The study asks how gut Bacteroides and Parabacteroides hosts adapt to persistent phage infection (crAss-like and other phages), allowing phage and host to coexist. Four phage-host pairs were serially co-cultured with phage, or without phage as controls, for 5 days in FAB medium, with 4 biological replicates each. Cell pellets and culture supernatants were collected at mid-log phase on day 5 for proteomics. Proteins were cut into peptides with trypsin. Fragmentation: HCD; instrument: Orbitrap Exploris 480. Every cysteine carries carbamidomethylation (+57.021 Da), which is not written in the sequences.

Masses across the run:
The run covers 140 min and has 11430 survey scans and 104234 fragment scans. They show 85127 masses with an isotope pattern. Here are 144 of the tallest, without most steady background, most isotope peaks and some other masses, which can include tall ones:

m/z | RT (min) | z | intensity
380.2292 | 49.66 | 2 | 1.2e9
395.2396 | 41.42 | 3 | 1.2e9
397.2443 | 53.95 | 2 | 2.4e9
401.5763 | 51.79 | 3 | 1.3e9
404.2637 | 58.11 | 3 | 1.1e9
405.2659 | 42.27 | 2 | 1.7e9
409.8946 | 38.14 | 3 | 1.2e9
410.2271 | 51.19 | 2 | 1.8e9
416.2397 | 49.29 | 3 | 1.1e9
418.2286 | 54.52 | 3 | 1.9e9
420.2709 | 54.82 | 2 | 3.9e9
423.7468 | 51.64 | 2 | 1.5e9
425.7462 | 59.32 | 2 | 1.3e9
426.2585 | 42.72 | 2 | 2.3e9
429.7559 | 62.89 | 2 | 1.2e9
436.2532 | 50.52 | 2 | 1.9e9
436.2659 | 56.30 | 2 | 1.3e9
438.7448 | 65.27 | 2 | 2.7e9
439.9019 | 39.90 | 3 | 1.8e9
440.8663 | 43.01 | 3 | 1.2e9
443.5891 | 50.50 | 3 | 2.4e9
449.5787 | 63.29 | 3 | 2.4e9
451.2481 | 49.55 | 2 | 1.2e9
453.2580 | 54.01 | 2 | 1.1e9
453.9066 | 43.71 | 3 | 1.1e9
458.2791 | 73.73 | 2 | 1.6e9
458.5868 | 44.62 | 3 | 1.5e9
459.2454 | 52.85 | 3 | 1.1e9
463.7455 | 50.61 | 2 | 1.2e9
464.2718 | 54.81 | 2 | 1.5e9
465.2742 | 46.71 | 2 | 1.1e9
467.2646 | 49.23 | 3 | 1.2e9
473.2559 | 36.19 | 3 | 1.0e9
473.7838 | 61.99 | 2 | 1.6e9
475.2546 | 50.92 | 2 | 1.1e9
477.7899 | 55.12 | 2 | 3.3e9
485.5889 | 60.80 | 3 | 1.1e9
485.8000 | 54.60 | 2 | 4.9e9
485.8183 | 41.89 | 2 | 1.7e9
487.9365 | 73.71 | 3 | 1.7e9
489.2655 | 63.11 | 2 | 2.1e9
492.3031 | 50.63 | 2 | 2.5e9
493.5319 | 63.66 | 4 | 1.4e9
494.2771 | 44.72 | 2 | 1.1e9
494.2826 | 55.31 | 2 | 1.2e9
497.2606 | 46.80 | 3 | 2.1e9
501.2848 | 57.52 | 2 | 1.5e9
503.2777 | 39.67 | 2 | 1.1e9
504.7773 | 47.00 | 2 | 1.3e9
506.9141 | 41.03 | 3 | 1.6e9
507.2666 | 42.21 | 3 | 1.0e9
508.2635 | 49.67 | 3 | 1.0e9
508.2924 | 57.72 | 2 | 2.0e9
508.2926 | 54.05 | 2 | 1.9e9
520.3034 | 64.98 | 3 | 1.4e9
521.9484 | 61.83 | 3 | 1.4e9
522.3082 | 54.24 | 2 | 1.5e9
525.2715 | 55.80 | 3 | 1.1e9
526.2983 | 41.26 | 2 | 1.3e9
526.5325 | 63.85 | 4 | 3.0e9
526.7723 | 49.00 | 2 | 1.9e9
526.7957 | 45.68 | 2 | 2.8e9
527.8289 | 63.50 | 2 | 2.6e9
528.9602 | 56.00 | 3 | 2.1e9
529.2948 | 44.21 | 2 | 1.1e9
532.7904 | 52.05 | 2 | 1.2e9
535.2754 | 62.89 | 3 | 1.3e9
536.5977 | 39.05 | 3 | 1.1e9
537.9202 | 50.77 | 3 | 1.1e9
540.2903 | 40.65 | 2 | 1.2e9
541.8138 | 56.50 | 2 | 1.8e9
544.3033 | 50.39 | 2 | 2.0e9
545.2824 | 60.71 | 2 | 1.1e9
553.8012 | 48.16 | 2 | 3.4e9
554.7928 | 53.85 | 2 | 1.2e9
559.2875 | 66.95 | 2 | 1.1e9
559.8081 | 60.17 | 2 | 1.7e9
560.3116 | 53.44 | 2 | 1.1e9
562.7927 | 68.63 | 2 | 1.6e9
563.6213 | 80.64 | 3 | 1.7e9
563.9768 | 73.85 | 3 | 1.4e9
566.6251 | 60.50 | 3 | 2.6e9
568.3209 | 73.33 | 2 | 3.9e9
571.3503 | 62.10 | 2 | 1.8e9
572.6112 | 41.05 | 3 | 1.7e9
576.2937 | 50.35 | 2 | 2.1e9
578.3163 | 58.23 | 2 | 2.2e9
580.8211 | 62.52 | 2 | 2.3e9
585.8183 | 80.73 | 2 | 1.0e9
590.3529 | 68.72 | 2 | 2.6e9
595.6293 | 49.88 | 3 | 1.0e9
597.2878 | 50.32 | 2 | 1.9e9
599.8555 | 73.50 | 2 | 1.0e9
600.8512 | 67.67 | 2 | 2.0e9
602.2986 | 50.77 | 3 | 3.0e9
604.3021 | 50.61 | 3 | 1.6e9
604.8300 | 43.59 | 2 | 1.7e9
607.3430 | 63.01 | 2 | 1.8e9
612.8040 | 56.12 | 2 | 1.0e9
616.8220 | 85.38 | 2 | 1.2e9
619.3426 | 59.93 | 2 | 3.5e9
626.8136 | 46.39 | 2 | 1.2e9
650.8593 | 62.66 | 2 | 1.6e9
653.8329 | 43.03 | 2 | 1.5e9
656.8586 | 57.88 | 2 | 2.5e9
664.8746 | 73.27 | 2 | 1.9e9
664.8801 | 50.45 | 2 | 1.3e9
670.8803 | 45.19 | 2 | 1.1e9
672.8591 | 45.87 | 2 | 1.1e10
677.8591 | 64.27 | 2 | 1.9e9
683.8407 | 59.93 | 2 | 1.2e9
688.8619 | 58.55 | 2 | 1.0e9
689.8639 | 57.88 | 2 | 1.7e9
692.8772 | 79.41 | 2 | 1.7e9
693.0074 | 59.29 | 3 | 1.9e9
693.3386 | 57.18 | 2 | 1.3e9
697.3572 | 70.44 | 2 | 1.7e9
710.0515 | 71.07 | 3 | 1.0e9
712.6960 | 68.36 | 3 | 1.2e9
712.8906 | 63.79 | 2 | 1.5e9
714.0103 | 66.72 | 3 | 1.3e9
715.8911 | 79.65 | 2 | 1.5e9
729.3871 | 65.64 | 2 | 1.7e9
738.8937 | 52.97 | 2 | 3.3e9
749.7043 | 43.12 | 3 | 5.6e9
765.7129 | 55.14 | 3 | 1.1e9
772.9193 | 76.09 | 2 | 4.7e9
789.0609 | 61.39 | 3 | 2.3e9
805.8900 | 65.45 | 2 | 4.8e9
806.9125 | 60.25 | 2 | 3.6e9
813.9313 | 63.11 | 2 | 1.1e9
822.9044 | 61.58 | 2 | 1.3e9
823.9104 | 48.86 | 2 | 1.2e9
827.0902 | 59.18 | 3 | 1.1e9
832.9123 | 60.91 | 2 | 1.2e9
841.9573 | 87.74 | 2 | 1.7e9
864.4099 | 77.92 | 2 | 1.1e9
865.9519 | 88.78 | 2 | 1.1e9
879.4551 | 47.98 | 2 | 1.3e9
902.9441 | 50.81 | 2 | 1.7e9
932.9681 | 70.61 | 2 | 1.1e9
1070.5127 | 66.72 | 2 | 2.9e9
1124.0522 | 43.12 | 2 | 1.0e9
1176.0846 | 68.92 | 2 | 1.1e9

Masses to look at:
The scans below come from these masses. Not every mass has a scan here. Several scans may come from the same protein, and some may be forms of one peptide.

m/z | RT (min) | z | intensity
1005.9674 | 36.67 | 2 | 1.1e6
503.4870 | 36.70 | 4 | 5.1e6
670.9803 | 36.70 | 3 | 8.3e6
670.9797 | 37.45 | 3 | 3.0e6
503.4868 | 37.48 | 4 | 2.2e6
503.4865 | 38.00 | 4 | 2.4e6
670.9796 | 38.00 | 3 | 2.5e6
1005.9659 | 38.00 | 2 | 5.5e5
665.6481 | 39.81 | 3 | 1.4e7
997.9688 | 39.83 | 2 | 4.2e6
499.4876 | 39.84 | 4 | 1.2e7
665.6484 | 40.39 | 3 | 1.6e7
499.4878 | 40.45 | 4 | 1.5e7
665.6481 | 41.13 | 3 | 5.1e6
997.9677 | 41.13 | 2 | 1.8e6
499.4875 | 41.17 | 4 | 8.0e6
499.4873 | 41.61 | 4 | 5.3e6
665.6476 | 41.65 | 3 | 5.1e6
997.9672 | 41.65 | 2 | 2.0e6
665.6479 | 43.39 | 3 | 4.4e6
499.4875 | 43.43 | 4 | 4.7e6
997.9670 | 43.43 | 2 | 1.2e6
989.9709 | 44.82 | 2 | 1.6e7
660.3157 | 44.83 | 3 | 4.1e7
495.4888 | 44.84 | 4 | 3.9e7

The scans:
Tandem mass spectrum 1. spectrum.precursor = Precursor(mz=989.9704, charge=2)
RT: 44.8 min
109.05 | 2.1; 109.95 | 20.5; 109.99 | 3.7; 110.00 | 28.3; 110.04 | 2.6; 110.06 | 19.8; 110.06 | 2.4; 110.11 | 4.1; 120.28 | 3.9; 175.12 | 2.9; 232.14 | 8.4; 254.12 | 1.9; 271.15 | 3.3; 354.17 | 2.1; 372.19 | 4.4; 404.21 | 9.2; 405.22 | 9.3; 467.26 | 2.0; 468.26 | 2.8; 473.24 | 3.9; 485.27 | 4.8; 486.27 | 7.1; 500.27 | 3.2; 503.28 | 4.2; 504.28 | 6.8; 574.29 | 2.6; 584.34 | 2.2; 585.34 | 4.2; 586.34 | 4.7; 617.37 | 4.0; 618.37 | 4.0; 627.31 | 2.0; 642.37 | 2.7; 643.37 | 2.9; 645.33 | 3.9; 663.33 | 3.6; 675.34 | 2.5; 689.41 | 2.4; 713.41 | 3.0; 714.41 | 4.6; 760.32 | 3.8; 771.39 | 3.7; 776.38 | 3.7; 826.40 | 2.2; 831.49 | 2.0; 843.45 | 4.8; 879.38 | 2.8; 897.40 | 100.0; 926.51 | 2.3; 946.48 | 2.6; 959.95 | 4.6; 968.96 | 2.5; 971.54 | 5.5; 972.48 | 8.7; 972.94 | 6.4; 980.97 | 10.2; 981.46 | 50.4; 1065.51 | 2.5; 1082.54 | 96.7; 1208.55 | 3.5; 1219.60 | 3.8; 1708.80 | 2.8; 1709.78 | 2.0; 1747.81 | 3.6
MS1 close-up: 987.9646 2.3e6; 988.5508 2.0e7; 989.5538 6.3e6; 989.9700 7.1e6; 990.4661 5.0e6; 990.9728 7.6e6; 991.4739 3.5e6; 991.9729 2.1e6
Annotation:
mz,ion
175.12,y(1) +R
232.14,y(2) +G
897.40,y(9)
1208.55,y(12) +PVD
1708.80,y(17)
271.15,b(2) +NR
771.39,b(7)
1082.54,b(10) +PVD
1219.60,b(11) +H
1747.81,b(17)
879.38,y(9)-H2O
254.12,b(2)-NH3
1065.51,b(10)-NH3
980.97,precursor-H2O++
981.46,precursor-NH3++
First choice: NRGVVMNPVDHPMGGGEGR - 90%
Source protein: Large ribosomal subunit protein uL2 (rplB, A0A3E4L301, Bacteroides intestinalis)

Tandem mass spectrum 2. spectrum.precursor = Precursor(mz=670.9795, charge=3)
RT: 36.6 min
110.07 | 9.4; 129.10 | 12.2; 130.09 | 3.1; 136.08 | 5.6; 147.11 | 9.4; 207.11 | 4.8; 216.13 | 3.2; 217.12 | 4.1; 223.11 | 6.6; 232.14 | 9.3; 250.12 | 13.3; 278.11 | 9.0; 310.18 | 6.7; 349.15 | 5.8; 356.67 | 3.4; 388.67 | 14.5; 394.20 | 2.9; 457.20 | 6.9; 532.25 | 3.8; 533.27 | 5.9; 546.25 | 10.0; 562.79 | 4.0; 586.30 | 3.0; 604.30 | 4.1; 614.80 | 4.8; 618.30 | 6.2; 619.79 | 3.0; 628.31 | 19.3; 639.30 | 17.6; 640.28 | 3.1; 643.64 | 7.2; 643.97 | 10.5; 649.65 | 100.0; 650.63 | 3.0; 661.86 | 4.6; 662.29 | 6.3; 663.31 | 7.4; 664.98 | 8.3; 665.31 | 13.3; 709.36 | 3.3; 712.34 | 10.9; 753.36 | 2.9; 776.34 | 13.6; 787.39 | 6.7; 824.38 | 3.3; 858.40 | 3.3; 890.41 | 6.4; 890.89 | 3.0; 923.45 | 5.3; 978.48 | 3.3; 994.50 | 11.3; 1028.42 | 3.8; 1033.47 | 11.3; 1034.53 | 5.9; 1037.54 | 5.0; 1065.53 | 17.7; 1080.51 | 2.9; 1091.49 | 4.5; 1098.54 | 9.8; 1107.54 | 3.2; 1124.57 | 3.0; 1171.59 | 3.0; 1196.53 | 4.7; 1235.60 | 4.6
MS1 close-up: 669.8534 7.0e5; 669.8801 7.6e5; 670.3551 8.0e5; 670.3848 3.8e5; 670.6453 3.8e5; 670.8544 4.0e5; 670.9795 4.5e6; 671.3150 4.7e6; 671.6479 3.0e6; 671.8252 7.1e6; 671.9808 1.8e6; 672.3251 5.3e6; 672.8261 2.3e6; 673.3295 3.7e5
Annotation:
mz,ion
232.14,y(2) +GR
532.25,y(6)
776.34,y(8) +PM(ox)
388.67,y(8)++
457.20,y(9)++ +H
1028.42,y(10) +D
787.39,b(7)
394.20,b(7)++
1098.54,b(10) +PVD
1235.60,b(11) +H
618.30,b(11)++
712.34,y(8)-CH4SO
356.67,y(8)-CH4SO++
1034.53,b(10)-CH4SO
1171.59,b(11)-CH4SO
649.65,precursor-CH4SO+++
664.98,precursor-H2O+++
665.31,precursor-NH3+++
110.07,imm(H)
First choice: NRGVVM(ox)NPVDHPM(ox)GGGEGR - 90%
Source protein: Large ribosomal subunit protein uL2 (rplB, A0A3E4L301, Bacteroides intestinalis)

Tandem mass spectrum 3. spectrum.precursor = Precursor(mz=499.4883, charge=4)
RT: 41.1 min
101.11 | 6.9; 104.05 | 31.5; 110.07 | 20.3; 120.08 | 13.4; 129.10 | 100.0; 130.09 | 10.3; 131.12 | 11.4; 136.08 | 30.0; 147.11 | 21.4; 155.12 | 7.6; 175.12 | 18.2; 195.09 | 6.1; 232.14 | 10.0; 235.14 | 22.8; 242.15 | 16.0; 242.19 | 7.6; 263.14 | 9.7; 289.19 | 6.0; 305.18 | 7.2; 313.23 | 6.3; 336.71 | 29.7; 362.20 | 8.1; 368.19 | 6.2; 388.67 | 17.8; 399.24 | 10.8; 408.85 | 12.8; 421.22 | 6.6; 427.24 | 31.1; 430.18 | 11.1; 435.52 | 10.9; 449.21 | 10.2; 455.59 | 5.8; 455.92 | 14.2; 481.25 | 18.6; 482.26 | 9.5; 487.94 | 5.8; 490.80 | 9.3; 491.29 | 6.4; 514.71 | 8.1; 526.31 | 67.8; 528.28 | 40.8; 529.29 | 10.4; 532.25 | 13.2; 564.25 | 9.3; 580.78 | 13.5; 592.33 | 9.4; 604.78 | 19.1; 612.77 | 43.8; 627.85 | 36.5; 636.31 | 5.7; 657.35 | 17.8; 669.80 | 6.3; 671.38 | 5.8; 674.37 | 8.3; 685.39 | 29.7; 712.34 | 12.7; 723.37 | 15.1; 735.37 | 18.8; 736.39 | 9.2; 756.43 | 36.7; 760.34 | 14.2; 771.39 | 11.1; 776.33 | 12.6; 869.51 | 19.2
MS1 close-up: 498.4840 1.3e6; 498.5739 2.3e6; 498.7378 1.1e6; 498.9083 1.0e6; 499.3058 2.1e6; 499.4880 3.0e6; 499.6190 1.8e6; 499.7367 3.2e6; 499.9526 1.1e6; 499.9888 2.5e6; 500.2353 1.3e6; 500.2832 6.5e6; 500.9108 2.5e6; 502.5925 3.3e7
Relative to scan 2, the neutral mass is about 15.99 Da lighter. The peaks in common include scan 2's y(2), y(6), y(8) and y(8)++. Shifted by that mass: scan 2's b(7) to 771.39.
Annotation:
mz,ion
175.12,y(1) +R
232.14,y(2) +G
532.25,y(6)
776.33,y(8) +PM(ox)
388.67,y(8)++
514.71,y(10)++ +DH
564.25,y(11)++ +V
612.77,y(12)++ +P
408.85,y(12)+++
669.80,y(13)++ +N
427.24,b(4)
526.31,b(5) +V
657.35,b(6) +M
771.39,b(7) +N
712.34,y(8)-CH4SO
580.78,y(12)-CH4SO++
399.24,a(4)
449.21,internal-PVDH
104.05,imm(M)
110.07,imm(H)
First choice: NRGVVMNPVDHPM(ox)GGGEGR - 99%
Source protein: Large ribosomal subunit protein uL2 (rplB, A0A3E4L301, Bacteroides intestinalis)
Apparently also in the isolation window: KLAPLADAAK/2 at m/z 499.31, with y(1) 147.11, b(2) 242.19, y(3) 289.19, b(3) 313.23, y(7) 685.39, y(8) 756.43, y(9) 869.51

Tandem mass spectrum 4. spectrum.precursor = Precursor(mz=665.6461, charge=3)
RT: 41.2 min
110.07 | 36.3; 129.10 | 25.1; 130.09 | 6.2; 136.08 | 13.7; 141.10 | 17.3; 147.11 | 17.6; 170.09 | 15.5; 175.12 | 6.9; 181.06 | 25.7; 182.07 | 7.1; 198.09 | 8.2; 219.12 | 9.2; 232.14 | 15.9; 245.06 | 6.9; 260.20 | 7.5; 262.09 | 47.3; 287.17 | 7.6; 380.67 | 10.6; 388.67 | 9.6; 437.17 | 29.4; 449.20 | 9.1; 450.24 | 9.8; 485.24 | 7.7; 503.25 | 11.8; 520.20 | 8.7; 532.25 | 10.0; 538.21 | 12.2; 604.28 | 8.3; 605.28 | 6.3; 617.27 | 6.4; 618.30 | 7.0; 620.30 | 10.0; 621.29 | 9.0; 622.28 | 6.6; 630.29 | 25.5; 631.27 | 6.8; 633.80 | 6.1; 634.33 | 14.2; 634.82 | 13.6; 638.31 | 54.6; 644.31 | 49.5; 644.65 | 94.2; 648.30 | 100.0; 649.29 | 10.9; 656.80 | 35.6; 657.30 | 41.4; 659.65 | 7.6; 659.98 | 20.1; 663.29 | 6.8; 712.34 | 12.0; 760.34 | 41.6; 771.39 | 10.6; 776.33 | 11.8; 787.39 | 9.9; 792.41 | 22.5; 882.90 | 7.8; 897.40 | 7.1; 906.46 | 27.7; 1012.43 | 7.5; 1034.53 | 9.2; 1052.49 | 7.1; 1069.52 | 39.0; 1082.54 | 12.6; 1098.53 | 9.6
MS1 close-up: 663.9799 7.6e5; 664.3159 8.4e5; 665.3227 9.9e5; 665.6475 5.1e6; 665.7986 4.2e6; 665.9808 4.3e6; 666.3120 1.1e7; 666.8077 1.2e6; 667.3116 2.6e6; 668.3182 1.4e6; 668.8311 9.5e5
Same neutral mass as scan 3, in a different charge state and at about the same time. A modification may sit on another residue here, which would move the fragments between the two sites. Recurring here: scan 3's y(1), y(2) and y(6).
Annotation:
mz,ion
175.12,y(1) +R
232.14,y(2) +G
532.25,y(6)
663.29,y(7) +M
760.34,y(8) +P
380.67,y(8)++
897.40,y(9) +H
449.20,y(9)++
1012.43,y(10) +D
787.39,b(7)
1098.53,b(10) +PVD
618.30,b(11)++ +H
776.33,y(15)-NH3++
644.31,precursor-CH4SO+++
659.65,precursor-H2O+++
659.98,precursor-NH3+++
110.07,imm(H)
644.65,precursor-CH4SO+++ M+1
First choice: NRGVVM(ox)NPVDHPMGGGEGR - 90%
Source protein: Large ribosomal subunit protein uL2 (rplB, A0A3E4L301, Bacteroides intestinalis)

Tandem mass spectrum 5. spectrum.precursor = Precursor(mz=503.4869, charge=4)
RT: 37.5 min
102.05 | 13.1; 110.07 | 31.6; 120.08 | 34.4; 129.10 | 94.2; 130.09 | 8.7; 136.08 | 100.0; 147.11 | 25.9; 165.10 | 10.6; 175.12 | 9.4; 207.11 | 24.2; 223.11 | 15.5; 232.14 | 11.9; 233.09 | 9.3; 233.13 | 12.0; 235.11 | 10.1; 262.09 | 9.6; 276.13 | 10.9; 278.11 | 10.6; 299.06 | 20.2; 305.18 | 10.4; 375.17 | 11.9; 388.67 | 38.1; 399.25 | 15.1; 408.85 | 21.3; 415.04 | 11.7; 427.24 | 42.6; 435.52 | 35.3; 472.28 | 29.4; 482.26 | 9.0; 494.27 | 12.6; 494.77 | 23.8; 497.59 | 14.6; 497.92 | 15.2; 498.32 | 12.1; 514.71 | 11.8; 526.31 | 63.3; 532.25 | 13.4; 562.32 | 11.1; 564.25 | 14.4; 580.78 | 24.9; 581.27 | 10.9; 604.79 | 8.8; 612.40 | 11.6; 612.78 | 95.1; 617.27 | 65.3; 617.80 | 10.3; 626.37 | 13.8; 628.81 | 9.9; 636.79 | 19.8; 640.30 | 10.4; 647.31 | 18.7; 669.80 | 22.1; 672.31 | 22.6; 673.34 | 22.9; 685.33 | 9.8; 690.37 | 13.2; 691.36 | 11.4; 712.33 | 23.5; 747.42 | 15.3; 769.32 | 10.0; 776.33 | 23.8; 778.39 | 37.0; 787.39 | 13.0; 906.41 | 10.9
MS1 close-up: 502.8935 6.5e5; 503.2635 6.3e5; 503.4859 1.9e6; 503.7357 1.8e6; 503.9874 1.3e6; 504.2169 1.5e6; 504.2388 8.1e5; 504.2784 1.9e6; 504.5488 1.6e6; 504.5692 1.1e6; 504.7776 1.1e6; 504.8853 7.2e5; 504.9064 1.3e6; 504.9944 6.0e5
Same neutral mass as scan 2, in a different charge state. Recurring here: scan 2's b(7), y(2), y(6), y(8) and y(8)++.
Annotation:
mz,ion
175.12,y(1) +R
232.14,y(2) +G
532.25,y(6)
776.33,y(8) +PM(ox)
388.67,y(8)++
514.71,y(10)++ +DH
564.25,y(11)++ +V
612.78,y(12)++ +P
408.85,y(12)+++
669.80,y(13)++ +N
427.24,b(4)
526.31,b(5) +V
673.34,b(6) +M(ox)
787.39,b(7) +N
712.33,y(8)-CH4SO
580.78,y(12)-CH4SO++
399.25,a(4)
262.09,internal-M(ox)GG
102.05,imm(E)
110.07,imm(H)
First choice: NRGVVM(ox)NPVDHPM(ox)GGGEGR - 99%
Source protein: Large ribosomal subunit protein uL2 (rplB, A0A3E4L301, Bacteroides intestinalis)

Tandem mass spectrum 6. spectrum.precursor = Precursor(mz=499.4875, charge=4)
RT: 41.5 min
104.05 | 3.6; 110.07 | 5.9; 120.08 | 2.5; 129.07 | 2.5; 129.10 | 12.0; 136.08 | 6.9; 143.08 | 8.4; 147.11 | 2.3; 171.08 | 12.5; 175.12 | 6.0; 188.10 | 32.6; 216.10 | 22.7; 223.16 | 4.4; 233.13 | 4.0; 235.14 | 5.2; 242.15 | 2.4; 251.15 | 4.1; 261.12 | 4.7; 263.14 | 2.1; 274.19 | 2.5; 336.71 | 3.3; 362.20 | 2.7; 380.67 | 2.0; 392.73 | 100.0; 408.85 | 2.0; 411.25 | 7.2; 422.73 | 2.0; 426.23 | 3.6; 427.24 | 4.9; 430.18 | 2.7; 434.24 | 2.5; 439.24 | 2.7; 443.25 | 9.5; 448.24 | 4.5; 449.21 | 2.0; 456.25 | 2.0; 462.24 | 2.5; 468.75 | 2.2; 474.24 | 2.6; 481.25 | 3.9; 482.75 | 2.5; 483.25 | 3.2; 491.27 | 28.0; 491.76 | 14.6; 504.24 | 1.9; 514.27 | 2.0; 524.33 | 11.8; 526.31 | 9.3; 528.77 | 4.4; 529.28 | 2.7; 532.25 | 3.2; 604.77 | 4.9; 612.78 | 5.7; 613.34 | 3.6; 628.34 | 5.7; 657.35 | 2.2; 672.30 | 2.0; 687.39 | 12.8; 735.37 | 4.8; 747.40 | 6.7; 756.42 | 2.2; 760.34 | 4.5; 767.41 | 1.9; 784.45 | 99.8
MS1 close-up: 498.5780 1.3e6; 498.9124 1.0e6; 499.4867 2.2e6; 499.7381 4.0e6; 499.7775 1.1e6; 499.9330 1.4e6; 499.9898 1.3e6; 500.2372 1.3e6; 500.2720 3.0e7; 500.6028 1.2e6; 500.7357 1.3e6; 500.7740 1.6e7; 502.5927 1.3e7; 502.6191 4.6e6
The same precursor as scan 3 and at about the same time. A modification may sit on another residue here, which would move the fragments between the two sites. The peaks in common include scan 3's b(4), b(5), y(1) and y(6).
Annotation:
mz,ion
175.12,y(1) +R
532.25,y(6)
760.34,y(8) +PM
380.67,y(8)++
604.77,y(12)++
427.24,b(4)
526.31,b(5) +V
483.25,b(9)-H2O++
104.05,imm(M)
110.07,imm(H)
First choice: NRGVVM(ox)NPVDHPMGGGEGR - 85%
Source protein: Large ribosomal subunit protein uL2 (rplB, A0A3E4L301, Bacteroides intestinalis)
Apparently also in the isolation window: NTPYLHVR/2 at m/z 500.27, with b(2) 216.10, y(2) 274.19, y(3) 411.25, y(4) 524.33, y(5) 687.39, y(6) 784.45

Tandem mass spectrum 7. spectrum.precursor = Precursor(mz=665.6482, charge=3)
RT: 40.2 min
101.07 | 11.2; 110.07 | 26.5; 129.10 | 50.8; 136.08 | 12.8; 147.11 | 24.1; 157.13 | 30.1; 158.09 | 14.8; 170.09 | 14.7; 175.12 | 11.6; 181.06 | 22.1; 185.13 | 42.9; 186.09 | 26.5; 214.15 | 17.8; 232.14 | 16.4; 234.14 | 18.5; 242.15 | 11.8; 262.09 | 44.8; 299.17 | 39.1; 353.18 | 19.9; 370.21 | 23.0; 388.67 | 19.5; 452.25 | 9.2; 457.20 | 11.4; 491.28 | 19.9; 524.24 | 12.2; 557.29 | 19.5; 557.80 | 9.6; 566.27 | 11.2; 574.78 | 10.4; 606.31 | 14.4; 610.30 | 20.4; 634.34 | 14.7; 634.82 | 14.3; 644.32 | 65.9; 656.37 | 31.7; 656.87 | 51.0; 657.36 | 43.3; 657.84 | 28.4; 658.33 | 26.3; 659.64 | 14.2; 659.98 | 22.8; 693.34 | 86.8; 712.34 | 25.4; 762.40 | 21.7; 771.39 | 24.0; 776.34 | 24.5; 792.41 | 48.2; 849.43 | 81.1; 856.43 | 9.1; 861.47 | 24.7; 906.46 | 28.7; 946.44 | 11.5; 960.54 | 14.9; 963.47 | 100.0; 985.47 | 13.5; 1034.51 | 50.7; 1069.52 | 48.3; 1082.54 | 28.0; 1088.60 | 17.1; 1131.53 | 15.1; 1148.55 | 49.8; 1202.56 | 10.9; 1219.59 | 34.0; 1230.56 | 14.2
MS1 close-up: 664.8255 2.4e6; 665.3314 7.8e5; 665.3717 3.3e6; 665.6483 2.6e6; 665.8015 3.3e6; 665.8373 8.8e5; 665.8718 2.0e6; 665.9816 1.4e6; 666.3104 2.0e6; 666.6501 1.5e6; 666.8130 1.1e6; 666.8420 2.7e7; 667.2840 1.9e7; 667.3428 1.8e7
Same neutral mass as scan 3, at another charge. The peaks in common include that scan's b(7), y(1), y(2), y(8) and y(8)++.
Annotation:
mz,ion
175.12,y(1) +R
232.14,y(2) +G
776.34,y(8)
388.67,y(8)++
457.20,y(9)++ +H
771.39,b(7)
1082.54,b(10) +PVD
1219.59,b(11) +H
610.30,b(11)++
158.09,y(1)-NH3
712.34,y(8)-CH4SO
1202.56,b(11)-NH3
644.32,precursor-CH4SO+++
659.64,precursor-H2O+++
659.98,precursor-NH3+++
110.07,imm(H)
First choice: NRGVVMNPVDHPM(ox)GGGEGR - 90%
Source protein: Large ribosomal subunit protein uL2 (rplB, A0A3E4L301, Bacteroides intestinalis)

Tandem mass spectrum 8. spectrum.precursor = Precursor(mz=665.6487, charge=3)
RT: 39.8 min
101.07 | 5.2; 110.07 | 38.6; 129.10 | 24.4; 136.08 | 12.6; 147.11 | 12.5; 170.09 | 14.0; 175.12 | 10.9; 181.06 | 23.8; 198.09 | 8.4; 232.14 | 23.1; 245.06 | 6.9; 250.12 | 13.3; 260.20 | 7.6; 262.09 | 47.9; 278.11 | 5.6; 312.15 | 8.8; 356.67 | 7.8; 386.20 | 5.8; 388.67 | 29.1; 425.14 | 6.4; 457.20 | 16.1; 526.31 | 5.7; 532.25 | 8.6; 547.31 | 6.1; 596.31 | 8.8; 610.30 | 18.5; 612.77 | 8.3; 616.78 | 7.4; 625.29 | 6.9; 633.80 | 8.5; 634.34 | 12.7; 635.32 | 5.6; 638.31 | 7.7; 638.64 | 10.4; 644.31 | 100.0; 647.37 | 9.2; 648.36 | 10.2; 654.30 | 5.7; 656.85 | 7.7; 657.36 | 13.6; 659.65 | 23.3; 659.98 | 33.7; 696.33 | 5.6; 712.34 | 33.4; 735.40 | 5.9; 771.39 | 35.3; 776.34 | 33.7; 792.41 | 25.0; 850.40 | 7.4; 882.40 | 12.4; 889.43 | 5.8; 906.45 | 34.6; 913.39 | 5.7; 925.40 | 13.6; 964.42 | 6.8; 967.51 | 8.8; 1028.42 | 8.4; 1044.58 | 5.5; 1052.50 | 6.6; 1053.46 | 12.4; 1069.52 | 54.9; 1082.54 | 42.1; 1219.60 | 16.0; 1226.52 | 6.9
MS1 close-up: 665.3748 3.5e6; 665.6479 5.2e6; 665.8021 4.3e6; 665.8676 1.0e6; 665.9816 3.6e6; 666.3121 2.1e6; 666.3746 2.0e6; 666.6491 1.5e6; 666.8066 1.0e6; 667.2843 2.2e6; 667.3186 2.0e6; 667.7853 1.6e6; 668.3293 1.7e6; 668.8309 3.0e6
Same neutral mass as scan 3, in a different charge state. Recurring here: that scan's b(5), b(7), y(1), y(2), y(6), y(8), y(8)++ and y(12)++.
Annotation:
mz,ion
175.12,y(1) +R
232.14,y(2) +G
532.25,y(6)
776.34,y(8) +PM(ox)
388.67,y(8)++
913.39,y(9) +H
457.20,y(9)++
1028.42,y(10) +D
612.77,y(12)++ +PV
526.31,b(5)
771.39,b(7) +MN
386.20,b(7)++
967.51,b(9) +PV
1082.54,b(10) +D
1219.60,b(11) +H
610.30,b(11)++
882.40,b(17)++
712.34,y(8)-CH4SO
356.67,y(8)-CH4SO++
964.42,y(10)-CH4SO
644.31,precursor-CH4SO+++
659.65,precursor-H2O+++
659.98,precursor-NH3+++
312.15,internal-PVD
110.07,imm(H)
First choice: NRGVVMNPVDHPM(ox)GGGEGR - 99%
Source protein: Large ribosomal subunit protein uL2 (rplB, A0A3E4L301, Bacteroides intestinalis)
Apparently also in the isolation window: NM(ox)YNGTSGTELK/2 at m/z 665.80, with y(1) 147.11, y(2) 260.20, b(2) 262.09, y(5) 547.31, y(6) 634.34, y(8) 792.41, y(9) 906.45, y(10) 1069.52

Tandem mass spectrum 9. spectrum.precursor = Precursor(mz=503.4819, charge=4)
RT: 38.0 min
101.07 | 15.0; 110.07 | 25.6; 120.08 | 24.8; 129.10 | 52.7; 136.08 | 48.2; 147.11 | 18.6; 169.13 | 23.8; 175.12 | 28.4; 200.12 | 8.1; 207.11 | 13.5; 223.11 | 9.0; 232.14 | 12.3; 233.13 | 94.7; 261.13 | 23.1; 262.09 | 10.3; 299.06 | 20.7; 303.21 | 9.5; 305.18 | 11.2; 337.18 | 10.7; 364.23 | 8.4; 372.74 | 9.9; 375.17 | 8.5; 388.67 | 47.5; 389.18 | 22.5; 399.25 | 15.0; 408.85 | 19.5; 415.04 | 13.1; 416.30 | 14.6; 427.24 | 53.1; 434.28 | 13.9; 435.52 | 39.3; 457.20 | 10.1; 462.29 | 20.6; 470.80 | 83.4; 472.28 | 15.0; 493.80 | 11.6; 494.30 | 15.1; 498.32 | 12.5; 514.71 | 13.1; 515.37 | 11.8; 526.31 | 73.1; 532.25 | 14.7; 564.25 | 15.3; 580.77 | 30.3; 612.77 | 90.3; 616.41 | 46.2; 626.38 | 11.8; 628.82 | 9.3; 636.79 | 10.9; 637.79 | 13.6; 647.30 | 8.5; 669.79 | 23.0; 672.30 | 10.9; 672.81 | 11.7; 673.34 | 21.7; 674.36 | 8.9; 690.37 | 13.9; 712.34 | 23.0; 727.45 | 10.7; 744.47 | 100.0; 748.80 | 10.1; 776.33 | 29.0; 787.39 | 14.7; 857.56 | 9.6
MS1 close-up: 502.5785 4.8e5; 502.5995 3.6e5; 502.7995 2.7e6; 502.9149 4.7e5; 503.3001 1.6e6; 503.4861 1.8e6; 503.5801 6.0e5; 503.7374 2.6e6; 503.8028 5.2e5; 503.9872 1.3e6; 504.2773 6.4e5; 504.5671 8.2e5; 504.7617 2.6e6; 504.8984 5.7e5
Same neutral mass as scan 2, in a different charge state. Recurring here: scan 2's b(7), y(2), y(6), y(8), y(8)++ and y(9)++.
Annotation:
mz,ion
175.12,y(1) +R
232.14,y(2) +G
532.25,y(6)
776.33,y(8) +PM(ox)
388.67,y(8)++
457.20,y(9)++ +H
514.71,y(10)++ +D
564.25,y(11)++ +V
612.77,y(12)++ +P
408.85,y(12)+++
669.79,y(13)++ +N
427.24,b(4)
526.31,b(5) +V
673.34,b(6) +M(ox)
337.18,b(6)++
787.39,b(7) +N
712.34,y(8)-CH4SO
580.77,y(12)-CH4SO++
637.79,y(13)-CH4SO++
399.25,a(4)
262.09,internal-M(ox)GG
110.07,imm(H)
First choice: NRGVVM(ox)NPVDHPM(ox)GGGEGR - 90%
Source protein: Large ribosomal subunit protein uL2 (rplB, A0A3E4L301, Bacteroides intestinalis)
Apparently also in the isolation window: M(ox)IQTVIKR/2 at m/z 502.80, with b(2) 261.13, y(2) 303.21, y(3) 416.30, y(4) 515.37, y(5) 616.41, y(6) 744.47

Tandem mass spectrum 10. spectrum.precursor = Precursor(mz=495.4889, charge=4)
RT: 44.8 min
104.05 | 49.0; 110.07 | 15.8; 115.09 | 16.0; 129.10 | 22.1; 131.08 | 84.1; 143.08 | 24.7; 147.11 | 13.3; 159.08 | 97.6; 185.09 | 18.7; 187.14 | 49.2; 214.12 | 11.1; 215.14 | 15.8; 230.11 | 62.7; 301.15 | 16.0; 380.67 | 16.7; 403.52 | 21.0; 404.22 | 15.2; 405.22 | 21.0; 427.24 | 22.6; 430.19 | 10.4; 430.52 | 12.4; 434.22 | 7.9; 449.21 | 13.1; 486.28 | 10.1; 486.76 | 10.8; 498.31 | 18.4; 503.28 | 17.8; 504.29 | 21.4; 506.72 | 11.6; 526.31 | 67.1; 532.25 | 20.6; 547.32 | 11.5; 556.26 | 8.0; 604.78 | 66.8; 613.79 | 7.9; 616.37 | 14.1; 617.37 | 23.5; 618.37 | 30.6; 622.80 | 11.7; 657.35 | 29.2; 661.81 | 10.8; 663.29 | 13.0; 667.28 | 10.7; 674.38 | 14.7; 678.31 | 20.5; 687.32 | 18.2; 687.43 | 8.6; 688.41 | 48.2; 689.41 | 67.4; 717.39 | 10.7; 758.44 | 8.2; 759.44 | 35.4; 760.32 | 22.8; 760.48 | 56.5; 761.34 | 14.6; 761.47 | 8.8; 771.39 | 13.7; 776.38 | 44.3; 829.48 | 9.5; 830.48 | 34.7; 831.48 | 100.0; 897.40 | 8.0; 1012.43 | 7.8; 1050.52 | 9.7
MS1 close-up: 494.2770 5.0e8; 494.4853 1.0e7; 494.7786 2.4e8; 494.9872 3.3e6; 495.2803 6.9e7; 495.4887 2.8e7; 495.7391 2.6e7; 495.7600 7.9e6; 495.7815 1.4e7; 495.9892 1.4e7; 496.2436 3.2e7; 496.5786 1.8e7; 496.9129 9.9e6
Relative to scan 4, this peptide measures about 15.99 Da lighter. Recurring here: scan 4's y(6), y(7), y(8)++, y(9), y(9)++ and y(10). Moved by the same mass: that scan's b(7) to 771.39.
Annotation:
mz,ion
532.25,y(6)
663.29,y(7) +M
380.67,y(8)++ +P
897.40,y(9) +H
449.21,y(9)++
1012.43,y(10) +D
506.72,y(10)++
556.26,y(11)++ +V
604.78,y(12)++ +P
403.52,y(12)+++
661.81,y(13)++ +N
427.24,b(4)
526.31,b(5) +V
657.35,b(6) +M
771.39,b(7) +N
498.31,a(5)
104.05,imm(M)
110.07,imm(H)
First choice: NRGVVMNPVDHPMGGGEGR - 99%
Source protein: Large ribosomal subunit protein uL2 (rplB, A0A3E4L301, Bacteroides intestinalis)
Apparently also in the isolation window: SAAAALVGAEK/2 at m/z 494.28, with y(1) 147.11, b(2) 159.08, b(3) 230.11, b(4) 301.15, y(4) 404.22, y(5) 503.28, y(6) 616.37, y(8) 758.44, y(9) 829.48

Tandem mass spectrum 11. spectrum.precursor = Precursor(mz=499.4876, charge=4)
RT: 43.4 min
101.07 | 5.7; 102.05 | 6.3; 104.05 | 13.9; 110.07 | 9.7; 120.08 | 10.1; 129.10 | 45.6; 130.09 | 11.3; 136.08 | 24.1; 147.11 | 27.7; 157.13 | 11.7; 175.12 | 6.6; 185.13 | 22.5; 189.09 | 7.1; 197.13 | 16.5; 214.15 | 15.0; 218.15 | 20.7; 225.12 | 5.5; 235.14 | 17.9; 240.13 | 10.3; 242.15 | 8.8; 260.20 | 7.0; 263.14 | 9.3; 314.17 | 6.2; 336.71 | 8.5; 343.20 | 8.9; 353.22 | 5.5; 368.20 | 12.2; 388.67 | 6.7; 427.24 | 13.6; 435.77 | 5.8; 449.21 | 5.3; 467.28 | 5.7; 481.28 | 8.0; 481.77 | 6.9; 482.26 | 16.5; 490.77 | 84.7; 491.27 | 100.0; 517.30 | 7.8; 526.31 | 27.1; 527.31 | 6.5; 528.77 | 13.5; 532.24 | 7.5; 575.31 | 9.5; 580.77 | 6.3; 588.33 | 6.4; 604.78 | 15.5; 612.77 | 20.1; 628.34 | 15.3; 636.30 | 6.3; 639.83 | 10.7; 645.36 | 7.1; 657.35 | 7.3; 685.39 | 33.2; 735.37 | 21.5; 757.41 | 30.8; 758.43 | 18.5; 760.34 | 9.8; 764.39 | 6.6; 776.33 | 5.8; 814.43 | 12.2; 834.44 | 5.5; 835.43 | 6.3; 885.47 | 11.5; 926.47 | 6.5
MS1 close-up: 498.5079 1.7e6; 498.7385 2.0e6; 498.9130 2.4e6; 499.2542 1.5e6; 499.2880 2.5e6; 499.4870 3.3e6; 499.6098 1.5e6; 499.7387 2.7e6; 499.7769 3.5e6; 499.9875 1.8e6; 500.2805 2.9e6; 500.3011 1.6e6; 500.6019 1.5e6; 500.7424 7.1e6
Same precursor as scan 6, but 2 min later. A modification may sit on another residue here, which would move the fragments between the two sites. Recurring here: scan 6's b(4), b(5), y(1) and y(6).
Annotation:
mz,ion
175.12,y(1) +R
532.24,y(6)
776.33,y(8) +PM(ox)
388.67,y(8)++
612.77,y(12)++
427.24,b(4)
526.31,b(5) +V
657.35,b(6) +M
580.77,y(12)-CH4SO++
102.05,imm(E)
104.05,imm(M)
110.07,imm(H)
First choice: NRGVVMNPVDHPM(ox)GGGEGR - 90%
Source protein: Large ribosomal subunit protein uL2 (rplB, A0A3E4L301, Bacteroides intestinalis)
Apparently also in the isolation window: IAEPAAEVAK/2 at m/z 499.78, with y(1) 147.11, b(2) 185.13, y(2) 218.15, b(3) 314.17, b(5) 482.26, y(5) 517.30, y(6) 588.33, y(7) 685.39, y(8) 814.43, y(9) 885.47

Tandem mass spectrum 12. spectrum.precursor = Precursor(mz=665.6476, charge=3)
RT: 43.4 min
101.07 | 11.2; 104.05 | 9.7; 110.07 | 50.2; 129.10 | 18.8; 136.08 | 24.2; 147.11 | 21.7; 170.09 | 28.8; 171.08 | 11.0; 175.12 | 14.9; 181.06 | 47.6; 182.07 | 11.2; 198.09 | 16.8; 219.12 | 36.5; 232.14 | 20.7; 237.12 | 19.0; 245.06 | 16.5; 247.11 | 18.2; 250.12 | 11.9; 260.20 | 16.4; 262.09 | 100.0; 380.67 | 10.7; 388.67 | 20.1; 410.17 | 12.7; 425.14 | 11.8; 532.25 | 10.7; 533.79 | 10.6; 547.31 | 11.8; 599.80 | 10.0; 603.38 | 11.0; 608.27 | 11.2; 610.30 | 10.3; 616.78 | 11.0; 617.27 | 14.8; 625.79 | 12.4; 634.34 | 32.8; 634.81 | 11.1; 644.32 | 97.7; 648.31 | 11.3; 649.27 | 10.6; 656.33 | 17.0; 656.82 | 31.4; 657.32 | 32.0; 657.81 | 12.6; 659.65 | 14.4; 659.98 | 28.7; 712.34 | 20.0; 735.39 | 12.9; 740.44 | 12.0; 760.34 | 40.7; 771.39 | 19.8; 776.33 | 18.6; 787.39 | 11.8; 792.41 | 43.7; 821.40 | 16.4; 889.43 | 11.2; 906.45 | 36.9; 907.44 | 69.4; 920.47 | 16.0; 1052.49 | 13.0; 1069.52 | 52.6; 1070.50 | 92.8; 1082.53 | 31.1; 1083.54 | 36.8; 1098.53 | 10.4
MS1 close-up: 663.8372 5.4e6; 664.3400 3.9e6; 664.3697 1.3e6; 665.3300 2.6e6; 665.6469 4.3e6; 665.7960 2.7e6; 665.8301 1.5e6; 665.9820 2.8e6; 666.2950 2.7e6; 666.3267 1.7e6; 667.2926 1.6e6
Same neutral mass as scan 11, in a different charge state and at about the same time. Shared peaks include that scan's y(1), y(6), y(8) and y(8)++.
Annotation:
mz,ion
175.12,y(1) +R
232.14,y(2) +G
532.25,y(6)
776.33,y(8) +PM(ox)
388.67,y(8)++
771.39,b(7)
610.30,b(11)++
712.34,y(8)-CH4SO
644.32,precursor-CH4SO+++
659.65,precursor-H2O+++
659.98,precursor-NH3+++
104.05,imm(M)
110.07,imm(H)
First choice: NRGVVMNPVDHPM(ox)GGGEGR - 60% / NRGVVM(ox)NPVDHPMGGGEGR - 30%
These differ only in where the modification sits.
Source protein: Large ribosomal subunit protein uL2 (rplB, A0A3E4L301, Bacteroides intestinalis)
Apparently also in the isolation window: NM(ox)YNGTSGTELK/2 at m/z 665.80, with y(1) 147.11, y(2) 260.20, b(2) 262.09, y(5) 547.31, y(6) 634.34, y(8) 792.41, y(9) 906.45, y(10) 1069.52

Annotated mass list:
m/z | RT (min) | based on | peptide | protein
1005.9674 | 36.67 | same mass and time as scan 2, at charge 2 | NRGVVM(ox)NPVDHPM(ox)GGGEGR | rplB
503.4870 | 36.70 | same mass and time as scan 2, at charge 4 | NRGVVM(ox)NPVDHPM(ox)GGGEGR | rplB
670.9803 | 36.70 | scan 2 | NRGVVM(ox)NPVDHPM(ox)GGGEGR | rplB
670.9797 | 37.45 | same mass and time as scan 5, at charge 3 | NRGVVM(ox)NPVDHPM(ox)GGGEGR | rplB
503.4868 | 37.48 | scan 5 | NRGVVM(ox)NPVDHPM(ox)GGGEGR | rplB
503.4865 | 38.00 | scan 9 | NRGVVM(ox)NPVDHPM(ox)GGGEGR | rplB
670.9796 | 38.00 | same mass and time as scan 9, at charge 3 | NRGVVM(ox)NPVDHPM(ox)GGGEGR | rplB
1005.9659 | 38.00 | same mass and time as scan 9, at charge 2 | NRGVVM(ox)NPVDHPM(ox)GGGEGR | rplB
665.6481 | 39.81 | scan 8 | NRGVVMNPVDHPM(ox)GGGEGR | rplB
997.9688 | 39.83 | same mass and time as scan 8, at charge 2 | NRGVVMNPVDHPM(ox)GGGEGR | rplB
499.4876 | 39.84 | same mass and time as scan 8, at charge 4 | NRGVVMNPVDHPM(ox)GGGEGR | rplB
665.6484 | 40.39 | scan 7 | NRGVVMNPVDHPM(ox)GGGEGR | rplB
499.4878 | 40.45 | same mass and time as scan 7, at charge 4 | NRGVVMNPVDHPM(ox)GGGEGR | rplB
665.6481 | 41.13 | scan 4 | NRGVVM(ox)NPVDHPMGGGEGR | rplB
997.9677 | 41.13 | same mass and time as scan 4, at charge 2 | NRGVVM(ox)NPVDHPMGGGEGR | rplB
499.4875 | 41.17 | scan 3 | NRGVVMNPVDHPM(ox)GGGEGR | rplB
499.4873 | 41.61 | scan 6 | NRGVVM(ox)NPVDHPMGGGEGR | rplB
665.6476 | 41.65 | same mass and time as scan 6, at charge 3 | NRGVVM(ox)NPVDHPMGGGEGR | rplB
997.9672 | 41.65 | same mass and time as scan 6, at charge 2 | NRGVVM(ox)NPVDHPMGGGEGR | rplB
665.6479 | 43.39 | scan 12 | NRGVVMNPVDHPM(ox)GGGEGR (site uncertain) | rplB
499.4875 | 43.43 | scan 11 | NRGVVMNPVDHPM(ox)GGGEGR | rplB
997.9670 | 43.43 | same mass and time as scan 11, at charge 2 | NRGVVMNPVDHPM(ox)GGGEGR | rplB
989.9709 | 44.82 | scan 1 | NRGVVMNPVDHPMGGGEGR | rplB
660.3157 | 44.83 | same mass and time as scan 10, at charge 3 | NRGVVMNPVDHPMGGGEGR | rplB
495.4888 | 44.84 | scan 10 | NRGVVMNPVDHPMGGGEGR | rplB